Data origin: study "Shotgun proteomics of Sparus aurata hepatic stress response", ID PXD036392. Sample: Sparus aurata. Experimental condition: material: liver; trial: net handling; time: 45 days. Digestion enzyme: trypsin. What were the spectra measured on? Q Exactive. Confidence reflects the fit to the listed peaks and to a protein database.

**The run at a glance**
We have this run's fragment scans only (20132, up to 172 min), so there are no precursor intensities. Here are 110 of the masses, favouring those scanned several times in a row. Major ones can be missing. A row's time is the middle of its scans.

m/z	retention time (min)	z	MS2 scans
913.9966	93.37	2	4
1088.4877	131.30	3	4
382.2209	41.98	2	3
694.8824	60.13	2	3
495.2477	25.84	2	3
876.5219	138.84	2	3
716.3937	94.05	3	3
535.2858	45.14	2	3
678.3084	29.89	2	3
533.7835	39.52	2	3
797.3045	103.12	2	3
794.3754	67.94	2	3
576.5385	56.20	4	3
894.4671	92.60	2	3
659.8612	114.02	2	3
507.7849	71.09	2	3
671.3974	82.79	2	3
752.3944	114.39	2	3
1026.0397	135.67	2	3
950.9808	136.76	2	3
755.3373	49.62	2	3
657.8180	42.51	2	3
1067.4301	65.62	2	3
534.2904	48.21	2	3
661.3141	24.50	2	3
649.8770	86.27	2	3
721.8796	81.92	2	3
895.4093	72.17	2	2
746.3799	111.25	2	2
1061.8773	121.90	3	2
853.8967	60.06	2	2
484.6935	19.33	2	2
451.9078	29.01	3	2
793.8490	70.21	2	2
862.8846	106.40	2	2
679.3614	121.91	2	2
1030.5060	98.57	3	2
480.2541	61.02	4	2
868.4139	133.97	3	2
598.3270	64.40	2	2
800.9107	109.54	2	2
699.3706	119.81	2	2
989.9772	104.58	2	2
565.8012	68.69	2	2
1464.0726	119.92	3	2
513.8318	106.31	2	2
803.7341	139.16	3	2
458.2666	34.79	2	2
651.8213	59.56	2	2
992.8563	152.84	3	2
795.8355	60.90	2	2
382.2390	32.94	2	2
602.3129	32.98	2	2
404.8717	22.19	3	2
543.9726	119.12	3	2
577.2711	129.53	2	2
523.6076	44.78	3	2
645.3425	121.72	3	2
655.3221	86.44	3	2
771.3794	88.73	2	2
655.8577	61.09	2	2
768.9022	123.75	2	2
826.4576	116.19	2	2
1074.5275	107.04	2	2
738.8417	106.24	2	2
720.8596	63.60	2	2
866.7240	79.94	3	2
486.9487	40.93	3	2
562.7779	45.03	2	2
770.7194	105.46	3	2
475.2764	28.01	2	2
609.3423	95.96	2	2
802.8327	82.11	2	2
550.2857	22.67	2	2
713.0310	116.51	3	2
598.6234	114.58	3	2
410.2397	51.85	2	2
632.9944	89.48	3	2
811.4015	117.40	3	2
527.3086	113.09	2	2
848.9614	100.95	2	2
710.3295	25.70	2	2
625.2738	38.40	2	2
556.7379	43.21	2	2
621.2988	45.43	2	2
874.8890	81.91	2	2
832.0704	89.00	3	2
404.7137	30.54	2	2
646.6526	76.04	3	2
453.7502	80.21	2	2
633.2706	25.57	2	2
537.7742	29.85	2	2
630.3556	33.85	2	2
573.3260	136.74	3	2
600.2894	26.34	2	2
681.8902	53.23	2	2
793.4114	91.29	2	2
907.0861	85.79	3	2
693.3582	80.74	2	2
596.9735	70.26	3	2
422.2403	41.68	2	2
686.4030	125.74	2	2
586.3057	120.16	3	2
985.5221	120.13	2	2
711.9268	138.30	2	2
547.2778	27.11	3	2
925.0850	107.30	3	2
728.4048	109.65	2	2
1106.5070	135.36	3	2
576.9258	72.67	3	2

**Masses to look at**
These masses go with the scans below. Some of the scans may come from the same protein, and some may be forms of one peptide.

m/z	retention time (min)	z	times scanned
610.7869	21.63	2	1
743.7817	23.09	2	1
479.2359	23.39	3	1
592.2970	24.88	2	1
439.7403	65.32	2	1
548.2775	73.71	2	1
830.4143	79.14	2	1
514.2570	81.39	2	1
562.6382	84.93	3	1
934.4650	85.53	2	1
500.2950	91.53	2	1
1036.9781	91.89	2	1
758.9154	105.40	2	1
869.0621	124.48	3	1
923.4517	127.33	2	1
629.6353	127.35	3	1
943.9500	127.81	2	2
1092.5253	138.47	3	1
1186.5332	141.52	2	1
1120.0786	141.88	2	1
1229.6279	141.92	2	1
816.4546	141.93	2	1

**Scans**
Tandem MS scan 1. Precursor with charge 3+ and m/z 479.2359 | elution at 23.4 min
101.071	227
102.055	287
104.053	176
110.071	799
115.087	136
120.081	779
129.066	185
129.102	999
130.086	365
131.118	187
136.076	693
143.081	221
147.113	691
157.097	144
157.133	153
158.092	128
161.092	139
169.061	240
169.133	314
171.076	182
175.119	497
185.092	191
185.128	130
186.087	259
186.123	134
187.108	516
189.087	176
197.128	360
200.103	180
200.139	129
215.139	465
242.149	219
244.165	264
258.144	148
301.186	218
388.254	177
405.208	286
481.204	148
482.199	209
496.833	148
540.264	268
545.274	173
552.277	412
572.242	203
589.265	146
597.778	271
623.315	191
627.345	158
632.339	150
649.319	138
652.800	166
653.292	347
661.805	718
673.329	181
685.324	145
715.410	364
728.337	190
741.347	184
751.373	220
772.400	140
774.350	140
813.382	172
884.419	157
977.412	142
Best candidate: IQDRGDQAFTER [confident]
Fragment matches: 101.071 (imm. Q), 102.055 (imm. E), 120.081 (imm. F), 158.092 (y1-17), 175.119 (y1), 242.149 (b2), 405.208 (y3), 540.264 (y9(2+)), 552.277 (y4), 589.265 (y10-17(2+)), 597.778 (y10(2+)), 623.315 (y5), 652.800 (y11-18(2+)), 653.292 (y11-17(2+)), 661.805 (y11(2+)), 685.324 (b6), 751.373 (y6), 813.382 (b7), 884.419 (b8)

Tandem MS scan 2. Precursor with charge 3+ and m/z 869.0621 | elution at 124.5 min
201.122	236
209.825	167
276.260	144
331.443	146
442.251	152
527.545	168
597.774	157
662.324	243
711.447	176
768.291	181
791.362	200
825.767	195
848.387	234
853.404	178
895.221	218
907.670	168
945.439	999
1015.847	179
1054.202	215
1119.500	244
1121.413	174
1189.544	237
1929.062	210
Best candidate: EVPGLGFDHNFC[+57.0215]LSSPGEAWTER [possible]
Fragment matches: 201.122 (a2), 662.324 (y5), 791.362 (y6), 848.387 (y7), 945.439 (y8), 1119.500 (y10)

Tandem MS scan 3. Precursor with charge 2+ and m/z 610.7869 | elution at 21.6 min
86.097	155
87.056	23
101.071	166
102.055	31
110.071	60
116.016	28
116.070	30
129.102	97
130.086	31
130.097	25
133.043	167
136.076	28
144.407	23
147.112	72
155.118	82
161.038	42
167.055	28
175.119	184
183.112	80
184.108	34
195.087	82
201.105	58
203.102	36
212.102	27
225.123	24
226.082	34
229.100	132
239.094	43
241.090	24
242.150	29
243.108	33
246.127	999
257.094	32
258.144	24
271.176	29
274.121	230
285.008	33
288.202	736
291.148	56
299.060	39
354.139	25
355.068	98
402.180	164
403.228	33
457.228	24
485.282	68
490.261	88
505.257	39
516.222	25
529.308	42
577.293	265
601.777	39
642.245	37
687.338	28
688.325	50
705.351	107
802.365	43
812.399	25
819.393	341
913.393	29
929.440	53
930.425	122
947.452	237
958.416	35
Best candidate: C[+57.0215]LQNQSSDIR [confident]
Fragment matches: 86.097 (imm. L/I), 87.056 (imm. N), 101.071 (imm. Q), 133.043 (a1), 175.119 (y1), 242.150 (internal LQ), 243.108 (internal QN), 246.127 (a2), 271.176 (y2-17), 274.121 (b2), 288.202 (y2), 402.180 (b3), 403.228 (y3), 490.261 (y4), 516.222 (b4), 577.293 (y5), 601.777 (prec-18(2+)), 687.338 (y6-18), 688.325 (y6-17), 705.351 (y6), 802.365 (y7-17), 819.393 (y7), 929.440 (y8-18), 930.425 (y8-17), 947.452 (y8)

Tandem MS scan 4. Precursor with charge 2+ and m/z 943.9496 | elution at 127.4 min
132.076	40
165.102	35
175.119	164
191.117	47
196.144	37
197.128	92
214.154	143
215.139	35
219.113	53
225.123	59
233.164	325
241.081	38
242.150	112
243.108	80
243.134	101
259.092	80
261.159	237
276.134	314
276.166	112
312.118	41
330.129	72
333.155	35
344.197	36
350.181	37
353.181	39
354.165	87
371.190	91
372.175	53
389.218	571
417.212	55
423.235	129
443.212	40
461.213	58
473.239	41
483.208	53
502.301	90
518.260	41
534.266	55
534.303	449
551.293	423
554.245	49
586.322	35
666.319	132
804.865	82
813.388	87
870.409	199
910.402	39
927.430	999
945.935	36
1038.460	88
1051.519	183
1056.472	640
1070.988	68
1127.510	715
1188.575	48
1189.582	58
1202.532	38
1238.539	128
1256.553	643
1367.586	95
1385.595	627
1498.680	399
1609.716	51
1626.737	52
Best candidate: LFQLEEAEGGFDQFTR [confident]
Fragment matches: 175.119 (y1), 214.154 (internal QL-28), 215.139 (internal LE-28), 225.123 (internal LE-18), 233.164 (a2), 241.081 (internal EE-18), 242.150 (internal QL), 243.134 (internal LE), 259.092 (internal EE), 261.159 (b2), 276.134 (internal FQ), 276.166 (y2), 312.118 (internal EEA-18), 330.129 (internal EEA), 353.181 (internal QLE-18), 354.165 (internal LEE-18), 371.190 (internal QLE), 372.175 (internal LEE), 389.218 (b3), 423.235 (y3), 443.212 (internal LEEA), 502.301 (b4), 518.260 (internal FQLE), 534.266 (y4-17), 551.293 (y4), 666.319 (y5), 804.865 (y14-18(2+)), 813.388 (y6), 870.409 (y7), 910.402 (y8-17), 927.430 (y8), 1038.460 (y9-18), 1056.472 (y9), 1127.510 (y10), 1238.539 (y11-18), 1256.553 (y11), 1367.586 (y12-18), 1385.595 (y12), 1498.680 (y13), 1609.716 (y14-17), 1626.737 (y14)

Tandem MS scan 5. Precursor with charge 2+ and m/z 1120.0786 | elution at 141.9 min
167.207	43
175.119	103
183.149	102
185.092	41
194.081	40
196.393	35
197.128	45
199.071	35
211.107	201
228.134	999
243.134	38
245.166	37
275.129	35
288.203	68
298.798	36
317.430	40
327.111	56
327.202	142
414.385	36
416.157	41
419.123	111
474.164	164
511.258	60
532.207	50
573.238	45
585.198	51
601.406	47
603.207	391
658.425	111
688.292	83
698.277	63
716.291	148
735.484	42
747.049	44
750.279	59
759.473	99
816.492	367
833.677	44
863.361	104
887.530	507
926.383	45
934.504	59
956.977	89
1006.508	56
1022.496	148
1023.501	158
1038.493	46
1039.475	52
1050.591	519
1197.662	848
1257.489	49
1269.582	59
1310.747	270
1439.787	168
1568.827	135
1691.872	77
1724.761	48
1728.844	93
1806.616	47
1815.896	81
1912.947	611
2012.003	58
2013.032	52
Best candidate: VQVPSC[+57.0215]EEIFYAGTGSLLLR [confident]
Fragment matches: 175.119 (y1), 185.092 (internal PS), 197.128 (internal VP), 211.107 (b2-17), 228.134 (b2), 243.134 (internal EI), 288.203 (y2), 327.202 (b3), 419.123 (internal C[+57.0215]EE), 474.164 (internal PSC[+57.0215]E), 532.207 (internal C[+57.0215]EEI), 601.406 (y5), 603.207 (internal PSC[+57.0215]EE), 658.425 (y6), 716.291 (internal PSC[+57.0215]EEI), 759.473 (y7), 816.492 (y8), 887.530 (y9), 956.977 (y17(2+)), 1006.508 (y18(2+)), 1050.591 (y10), 1197.662 (y11), 1310.747 (y12), 1439.787 (y13), 1568.827 (y14), 1815.896 (y16), 1912.947 (y17), 2012.003 (y18)

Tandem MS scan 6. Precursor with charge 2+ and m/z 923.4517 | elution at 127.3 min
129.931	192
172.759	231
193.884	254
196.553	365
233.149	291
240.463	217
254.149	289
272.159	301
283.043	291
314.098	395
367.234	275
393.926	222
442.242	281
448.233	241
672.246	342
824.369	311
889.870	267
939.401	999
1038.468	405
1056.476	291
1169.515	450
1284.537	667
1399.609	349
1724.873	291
Best candidate: IASLPDSNEEIDDTILT [probable]
Fragment matches: 233.149 (y2), 254.149 (b3-18), 272.159 (b3), 367.234 (b4-18), 672.246 (internal PDSNEE), 1038.468 (b10-18), 1056.476 (b10), 1399.609 (b13)

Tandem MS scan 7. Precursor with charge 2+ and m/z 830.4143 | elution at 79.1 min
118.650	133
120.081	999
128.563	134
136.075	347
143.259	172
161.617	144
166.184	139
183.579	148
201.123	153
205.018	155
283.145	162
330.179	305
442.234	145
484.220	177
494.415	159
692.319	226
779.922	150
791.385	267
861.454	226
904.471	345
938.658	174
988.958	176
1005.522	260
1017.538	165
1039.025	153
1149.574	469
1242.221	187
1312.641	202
Best candidate: VTFYGSTLVDNSSAAK [probable]
Fragment matches: 120.081 (imm. F), 136.075 (imm. Y), 201.123 (b2), 330.179 (b3-18), 692.319 (y7), 791.385 (y8), 904.471 (y9), 1005.522 (y10), 1149.574 (y12), 1312.641 (y13)

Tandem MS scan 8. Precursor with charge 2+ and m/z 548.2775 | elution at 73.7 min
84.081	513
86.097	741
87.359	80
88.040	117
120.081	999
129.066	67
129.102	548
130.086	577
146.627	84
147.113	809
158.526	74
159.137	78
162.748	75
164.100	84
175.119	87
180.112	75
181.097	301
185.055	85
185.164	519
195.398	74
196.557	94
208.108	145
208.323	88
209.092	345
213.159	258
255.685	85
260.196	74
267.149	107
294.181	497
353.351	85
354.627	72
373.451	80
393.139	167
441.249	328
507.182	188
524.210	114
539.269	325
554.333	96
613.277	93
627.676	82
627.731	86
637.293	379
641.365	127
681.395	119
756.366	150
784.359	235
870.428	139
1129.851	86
Best candidate: QPDNSLFFK [confident]
Fragment matches: 84.081 (imm. K-17), 86.097 (imm. L/I), 88.040 (imm. D), 120.081 (imm. F), 129.102 (y1-18), 130.086 (y1-17), 147.113 (y1), 208.108 (b2-18), 209.092 (b2-17), 294.181 (y2), 441.249 (y3), 524.210 (b5-18), 539.269 (prec-18(2+)), 554.333 (y4), 637.293 (b6-18), 641.365 (y5), 784.359 (b7-18), 870.428 (y7)

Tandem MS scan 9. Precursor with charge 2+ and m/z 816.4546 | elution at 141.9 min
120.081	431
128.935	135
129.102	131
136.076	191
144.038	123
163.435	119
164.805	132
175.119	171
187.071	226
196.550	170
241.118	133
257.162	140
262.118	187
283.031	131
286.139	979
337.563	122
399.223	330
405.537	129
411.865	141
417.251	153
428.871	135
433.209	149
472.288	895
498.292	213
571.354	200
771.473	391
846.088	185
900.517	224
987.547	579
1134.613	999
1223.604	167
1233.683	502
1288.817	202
Best candidate: DAVLVFSESLVPTVR [confident]
Fragment matches: 120.081 (imm. F), 175.119 (y1), 187.071 (b2), 257.162 (y2-17), 286.139 (b3), 399.223 (b4), 472.288 (y4), 498.292 (b5), 571.354 (y5), 771.473 (y7), 900.517 (y8), 987.547 (y9), 1134.613 (y10), 1233.683 (y11)

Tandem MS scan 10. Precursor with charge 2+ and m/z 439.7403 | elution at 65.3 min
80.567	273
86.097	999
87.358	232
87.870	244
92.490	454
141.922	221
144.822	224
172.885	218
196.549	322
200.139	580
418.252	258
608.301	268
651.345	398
Best candidate: KAAFQDAK [probable]
Fragment matches: 200.139 (b2), 418.252 (b4), 608.301 (y5)

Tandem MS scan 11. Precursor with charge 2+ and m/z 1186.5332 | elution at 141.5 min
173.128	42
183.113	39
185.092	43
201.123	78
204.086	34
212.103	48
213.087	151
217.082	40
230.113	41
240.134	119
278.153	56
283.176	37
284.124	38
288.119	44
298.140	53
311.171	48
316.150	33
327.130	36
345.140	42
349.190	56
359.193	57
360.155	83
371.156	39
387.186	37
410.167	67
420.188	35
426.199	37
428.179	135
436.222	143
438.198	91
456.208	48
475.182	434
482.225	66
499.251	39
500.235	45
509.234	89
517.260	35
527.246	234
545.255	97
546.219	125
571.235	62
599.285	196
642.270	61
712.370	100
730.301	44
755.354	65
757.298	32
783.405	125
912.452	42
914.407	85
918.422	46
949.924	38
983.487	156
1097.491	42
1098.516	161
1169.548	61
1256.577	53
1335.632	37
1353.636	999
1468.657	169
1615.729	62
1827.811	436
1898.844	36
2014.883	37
Best candidate: GTVTDAPDFDPSADAEALYSAMK [confident]
Fragment matches: 173.128 (internal TV-28), 183.113 (internal TV-18), 185.092 (internal PS), 201.123 (internal TV), 213.087 (internal PD), 217.082 (internal TD), 240.134 (b3-18), 278.153 (y2), 284.124 (internal DAP), 288.119 (internal TDA), 298.140 (internal VTD-18), 316.150 (internal VTD), 345.140 (internal SADA), 349.190 (y3), 359.193 (b4), 360.155 (internal PDF), 371.156 (internal DPSA), 387.186 (internal VTDA), 436.222 (y4), 456.208 (b5-18), 475.182 (internal PDFD), 517.260 (a6), 527.246 (b6-18), 545.255 (b6), 571.235 (internal PSADAE), 599.285 (y5), 712.370 (y6), 783.405 (y7), 912.452 (y8), 914.407 (y17(2+)), 949.924 (y18(2+)), 983.487 (y9), 1098.516 (y10), 1169.548 (y11), 1256.577 (y12), 1335.632 (y13-18), 1353.636 (y13), 1468.657 (y14), 1615.729 (y15), 1827.811 (y17), 1898.844 (y18)

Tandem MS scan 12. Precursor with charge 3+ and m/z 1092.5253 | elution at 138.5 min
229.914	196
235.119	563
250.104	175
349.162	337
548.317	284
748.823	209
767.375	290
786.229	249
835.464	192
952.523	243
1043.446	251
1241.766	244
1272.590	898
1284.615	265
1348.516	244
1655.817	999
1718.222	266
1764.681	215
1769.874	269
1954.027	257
Best candidate: TLTDAHQLNYDPHNPFDLC[+57.0215]AASFVPLYR [possible]
Fragment matches: 235.119 (internal PH), 349.162 (internal PHN), 548.317 (y4), 767.375 (b7), 952.523 (y8), 1272.590 (b11), 1655.817 (y14), 1769.874 (y15)

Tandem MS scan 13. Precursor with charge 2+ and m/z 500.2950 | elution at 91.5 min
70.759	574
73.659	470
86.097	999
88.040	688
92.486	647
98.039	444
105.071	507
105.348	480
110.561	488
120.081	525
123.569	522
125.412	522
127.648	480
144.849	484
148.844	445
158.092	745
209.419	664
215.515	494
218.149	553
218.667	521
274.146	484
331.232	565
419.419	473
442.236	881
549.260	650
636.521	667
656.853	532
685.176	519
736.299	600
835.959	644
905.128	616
Best candidate: SLDGPAKLAK [possible]
Fragment matches: 86.097 (imm. L/I), 88.040 (imm. D), 218.149 (y2), 331.232 (y3)

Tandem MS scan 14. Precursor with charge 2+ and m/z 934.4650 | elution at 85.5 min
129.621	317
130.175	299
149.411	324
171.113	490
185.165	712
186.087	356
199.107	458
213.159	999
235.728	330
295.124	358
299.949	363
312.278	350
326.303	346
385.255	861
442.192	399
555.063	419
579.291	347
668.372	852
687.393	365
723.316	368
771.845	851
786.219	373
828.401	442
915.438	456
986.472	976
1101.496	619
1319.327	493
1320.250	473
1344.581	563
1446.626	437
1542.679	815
Best candidate: LVIPTDQDASC[+57.0215]PADLPR [confident]
Fragment matches: 171.113 (internal PT-28), 185.165 (a2), 199.107 (internal PT), 213.159 (b2), 385.255 (y3), 442.192 (internal PTDQ), 668.372 (y6), 723.316 (y13(2+)), 771.845 (y14(2+)), 828.401 (y7), 915.438 (y8), 986.472 (y9), 1101.496 (y10), 1344.581 (y12), 1542.679 (y14)

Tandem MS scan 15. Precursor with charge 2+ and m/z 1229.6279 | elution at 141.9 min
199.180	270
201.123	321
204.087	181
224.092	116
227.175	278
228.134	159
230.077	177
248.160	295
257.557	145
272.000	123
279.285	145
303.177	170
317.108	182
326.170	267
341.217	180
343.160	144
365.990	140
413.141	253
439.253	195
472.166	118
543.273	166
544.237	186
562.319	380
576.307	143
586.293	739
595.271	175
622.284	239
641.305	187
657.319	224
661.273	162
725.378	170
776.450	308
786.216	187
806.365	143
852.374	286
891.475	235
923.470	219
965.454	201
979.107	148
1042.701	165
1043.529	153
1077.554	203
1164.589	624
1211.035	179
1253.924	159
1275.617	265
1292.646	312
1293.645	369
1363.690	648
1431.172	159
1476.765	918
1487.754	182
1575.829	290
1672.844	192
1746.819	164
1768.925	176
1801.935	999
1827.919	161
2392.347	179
Best candidate: LLNDSNPEVLAQSWDTINSITK [confident]
Fragment matches: 199.180 (a2), 201.123 (internal SI), 227.175 (b2), 228.134 (internal LN), 230.077 (internal ND), 248.160 (y2), 317.108 (internal NDS), 326.170 (internal PEV), 341.217 (b3), 343.160 (internal LND), 439.253 (internal PEVL), 543.273 (b5), 562.319 (y5), 657.319 (b6), 776.450 (y7), 891.475 (y8), 965.454 (b9-17), 1077.554 (y9), 1164.589 (y10), 1275.617 (y11-17), 1292.646 (y11), 1293.645 (y11 13C), 1363.690 (y12), 1476.765 (y13), 1575.829 (y14), 1801.935 (y16)

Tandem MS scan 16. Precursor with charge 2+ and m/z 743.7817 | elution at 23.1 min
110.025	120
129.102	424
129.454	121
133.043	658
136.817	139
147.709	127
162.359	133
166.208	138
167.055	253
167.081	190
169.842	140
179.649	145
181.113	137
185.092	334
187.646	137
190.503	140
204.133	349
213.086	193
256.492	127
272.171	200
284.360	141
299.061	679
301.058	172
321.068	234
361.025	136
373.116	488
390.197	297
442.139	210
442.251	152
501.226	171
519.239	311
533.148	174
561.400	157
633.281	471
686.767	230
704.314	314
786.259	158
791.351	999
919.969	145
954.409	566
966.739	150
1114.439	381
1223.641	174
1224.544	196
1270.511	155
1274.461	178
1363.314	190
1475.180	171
Best candidate: DPC[+57.0215]C[+57.0215]YSANEGEGK [confident]
Fragment matches: 129.102 (y1-18), 133.043 (imm. C(cam)), 185.092 (a2), 204.133 (y2), 213.086 (b2), 321.068 (internal C[+57.0215]C[+57.0215]), 373.116 (b3), 390.197 (y4), 501.226 (y5-18), 519.239 (y5), 533.148 (b4), 633.281 (y6), 704.314 (y7), 791.351 (y8), 954.409 (y9), 1114.439 (y10), 1274.461 (y11)

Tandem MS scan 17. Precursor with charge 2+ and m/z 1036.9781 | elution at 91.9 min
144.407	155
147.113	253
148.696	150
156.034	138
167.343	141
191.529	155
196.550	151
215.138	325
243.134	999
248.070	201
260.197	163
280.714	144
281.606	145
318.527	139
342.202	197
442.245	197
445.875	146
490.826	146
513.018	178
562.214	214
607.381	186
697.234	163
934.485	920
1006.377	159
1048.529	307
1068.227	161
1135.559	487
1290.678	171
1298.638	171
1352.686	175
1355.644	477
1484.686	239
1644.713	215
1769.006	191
Best candidate: IEVSC[+57.0215]EGYSNPDDAYILK [confident]
Fragment matches: 147.113 (y1), 215.138 (a2), 243.134 (b2), 248.070 (internal SC[+57.0215]), 260.197 (y2), 342.202 (b3), 562.214 (internal PDDAY), 607.381 (y5), 934.485 (y8), 1048.529 (y9), 1135.559 (y10), 1355.644 (y12), 1484.686 (y13), 1644.713 (y14)

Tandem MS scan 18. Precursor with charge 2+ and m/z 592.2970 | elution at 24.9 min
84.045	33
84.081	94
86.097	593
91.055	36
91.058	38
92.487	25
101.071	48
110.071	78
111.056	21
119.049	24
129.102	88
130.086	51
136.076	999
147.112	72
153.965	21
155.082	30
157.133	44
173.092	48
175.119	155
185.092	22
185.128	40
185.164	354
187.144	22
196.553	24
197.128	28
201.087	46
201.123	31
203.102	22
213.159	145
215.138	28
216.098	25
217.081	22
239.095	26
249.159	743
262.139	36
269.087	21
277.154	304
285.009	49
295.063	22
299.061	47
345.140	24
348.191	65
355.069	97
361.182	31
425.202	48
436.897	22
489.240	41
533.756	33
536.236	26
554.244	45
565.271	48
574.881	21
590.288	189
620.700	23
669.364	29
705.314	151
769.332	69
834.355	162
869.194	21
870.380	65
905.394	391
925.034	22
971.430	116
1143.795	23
Best candidate: VLTTSQEYDK [confident]
Fragment matches: 84.045 (imm. E-18), 84.081 (imm. K-17), 86.097 (imm. L/I), 101.071 (imm. Q), 129.102 (y1-18), 130.086 (y1-17), 136.076 (imm. Y), 147.112 (y1), 185.092 (internal TT-18), 185.164 (a2), 187.144 (internal LT-28), 197.128 (internal LT-18), 203.102 (internal TT), 213.159 (b2), 215.138 (internal LT), 216.098 (internal SQ), 262.139 (y2), 345.140 (internal SQE), 425.202 (y3), 533.756 (y9-18(2+)), 536.236 (y4-18), 554.244 (y4), 769.332 (y6), 870.380 (y7), 971.430 (y8)
Likely co-fragmented peptide: YLAEDTQADR, 2+, precursor 591.28. Ions: 175.119 (y1), 277.154 (b2), 348.191 (b3), 361.182 (y3), 489.240 (y4), 590.288 (y5), 705.314 (y6), 834.355 (y7), 905.394 (y8)

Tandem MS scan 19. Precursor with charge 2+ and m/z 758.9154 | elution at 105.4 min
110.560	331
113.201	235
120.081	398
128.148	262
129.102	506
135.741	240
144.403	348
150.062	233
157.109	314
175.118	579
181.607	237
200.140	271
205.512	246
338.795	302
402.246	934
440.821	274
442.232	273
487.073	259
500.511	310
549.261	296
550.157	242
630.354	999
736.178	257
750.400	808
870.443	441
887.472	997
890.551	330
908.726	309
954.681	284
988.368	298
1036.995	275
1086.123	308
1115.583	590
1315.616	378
Best candidate: RQFNLLDIDNLR [probable]
Fragment matches: 120.081 (imm. F), 157.109 (y1-18), 175.118 (y1), 402.246 (y3), 630.354 (y5), 750.400 (prec-17(2+)), 870.443 (b7-17), 887.472 (b7), 1115.583 (b9)

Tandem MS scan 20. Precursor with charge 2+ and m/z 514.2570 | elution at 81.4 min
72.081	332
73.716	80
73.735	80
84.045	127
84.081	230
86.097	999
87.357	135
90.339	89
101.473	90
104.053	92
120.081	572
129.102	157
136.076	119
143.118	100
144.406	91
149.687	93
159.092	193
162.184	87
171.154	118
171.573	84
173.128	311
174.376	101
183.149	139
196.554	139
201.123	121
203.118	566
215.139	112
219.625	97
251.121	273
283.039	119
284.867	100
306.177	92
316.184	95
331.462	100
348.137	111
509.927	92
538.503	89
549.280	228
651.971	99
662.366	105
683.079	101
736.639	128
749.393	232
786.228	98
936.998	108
Best candidate: FMSILC[+57.0215]TR [probable]
Fragment matches: 86.097 (imm. L/I), 104.053 (imm. M), 120.081 (imm. F), 251.121 (a2), 348.137 (b3-18), 549.280 (y4), 662.366 (y5), 749.393 (y6)

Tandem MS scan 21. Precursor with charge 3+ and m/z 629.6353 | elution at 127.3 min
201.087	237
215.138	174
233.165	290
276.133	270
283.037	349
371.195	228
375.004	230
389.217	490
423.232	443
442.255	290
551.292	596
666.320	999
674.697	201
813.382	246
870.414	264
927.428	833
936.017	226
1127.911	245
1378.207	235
Same neutral mass as scan 4, in a different charge state and at about the same time. Shared peaks include that scan's b3, y3, y4, y5, y6, y7 and y8.
Best candidate: LFQLEEAEGGFDQFTR [probable]
Fragment matches: 201.087 (internal EA), 233.165 (a2), 276.133 (internal FQ), 371.195 (internal QLE), 389.217 (b3), 423.232 (y3), 551.292 (y4), 666.320 (y5), 813.382 (y6), 870.414 (y7), 927.428 (y8)

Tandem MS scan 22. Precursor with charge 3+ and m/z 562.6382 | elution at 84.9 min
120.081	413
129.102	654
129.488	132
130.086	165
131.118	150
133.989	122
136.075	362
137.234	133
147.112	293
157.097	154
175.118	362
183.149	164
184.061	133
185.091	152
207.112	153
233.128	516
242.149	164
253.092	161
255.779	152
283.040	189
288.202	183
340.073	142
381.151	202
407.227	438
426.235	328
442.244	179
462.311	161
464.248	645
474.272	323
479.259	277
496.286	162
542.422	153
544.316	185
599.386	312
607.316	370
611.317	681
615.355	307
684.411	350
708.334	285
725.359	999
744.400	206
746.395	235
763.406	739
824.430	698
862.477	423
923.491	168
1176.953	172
Best candidate: LLHDQVGVVNFGPYK [confident]
Fragment matches: 120.081 (imm. F), 129.102 (y1-18), 130.086 (y1-17), 136.075 (imm. Y), 147.112 (y1), 157.097 (internal VG), 253.092 (internal HD), 381.151 (internal HDQ), 407.227 (y3), 464.248 (y4), 479.259 (b4), 607.316 (b5), 611.317 (y5), 708.334 (y6-17), 725.359 (y6), 763.406 (b7), 824.430 (y7), 862.477 (b8), 923.491 (y8)

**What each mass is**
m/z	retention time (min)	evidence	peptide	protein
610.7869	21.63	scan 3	C[+57.0215]LQNQSSDIR	GCN1
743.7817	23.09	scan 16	DPC[+57.0215]C[+57.0215]YSANEGEGK	adam10a
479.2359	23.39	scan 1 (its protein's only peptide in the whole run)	IQDRGDQAFTER	MAPKAPK2 (rests on one peptide)
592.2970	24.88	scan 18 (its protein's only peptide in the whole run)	VLTTSQEYDK	GAK (rests on one peptide)
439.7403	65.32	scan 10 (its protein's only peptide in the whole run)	KAAFQDAK	LIG3 (rests on one peptide)
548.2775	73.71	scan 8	QPDNSLFFK	GBE1
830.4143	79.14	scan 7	VTFYGSTLVDNSSAAK	ALDH1L1
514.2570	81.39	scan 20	FMSILC[+57.0215]TR	ANXA6
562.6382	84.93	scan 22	LLHDQVGVVNFGPYK	COPA
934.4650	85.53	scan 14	LVIPTDQDASC[+57.0215]PADLPR	BLTP3B
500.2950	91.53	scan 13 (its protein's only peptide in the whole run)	SLDGPAKLAK (uncertain)	FURIN, if the peptide is right (rests on one peptide)
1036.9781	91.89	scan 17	IEVSC[+57.0215]EGYSNPDDAYILK	Store-operated calcium entry-associated regulatory factor (A0A671UXG5)
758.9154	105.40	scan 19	RQFNLLDIDNLR	GBE1
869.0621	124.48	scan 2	EVPGLGFDHNFC[+57.0215]LSSPGEAWTER (uncertain)	GALM, if the peptide is right
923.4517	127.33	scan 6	IASLPDSNEEIDDTILT	GCN1
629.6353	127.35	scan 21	LFQLEEAEGGFDQFTR	GBE1
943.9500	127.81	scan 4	LFQLEEAEGGFDQFTR	GBE1
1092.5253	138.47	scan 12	TLTDAHQLNYDPHNPFDLC[+57.0215]AASFVPLYR (uncertain)	COPA, if the peptide is right
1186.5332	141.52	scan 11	GTVTDAPDFDPSADAEALYSAMK	ANXA6
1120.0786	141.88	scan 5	VQVPSC[+57.0215]EEIFYAGTGSLLLR	COPA
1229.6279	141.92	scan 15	LLNDSNPEVLAQSWDTINSITK	GCN1
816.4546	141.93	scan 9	DAVLVFSESLVPTVR	GCN1

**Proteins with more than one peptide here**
- Scans 3, 6, 9 and 15: 4 peptides of GCN1 activator of EIF2AK4 (GCN1, A0A671VTA2). These scans cover residues 1985-1999, 2188-2209, 2546-2555 and 2652-2668 of its 2668 residues.
- Scans 4, 8, 19 and 21: 3 peptides of 1,4-alpha-glucan branching enzyme (GBE1, A0A671V463). These scans cover residues 41-56, 66-74 and 550-561 of its 689 residues.
- Scans 5 and 22: 2 peptides of Coatomer subunit alpha (COPA, A0A671W9R9). These scans cover residues 448-467 and 940-954 of its 1222 residues. Scan 12 may belong here too.
- Scans 11 and 20: 2 peptides of Annexin (ANXA6, A0A671U8B3). These scans cover residues 10-32 and 527-534 of its 679 residues.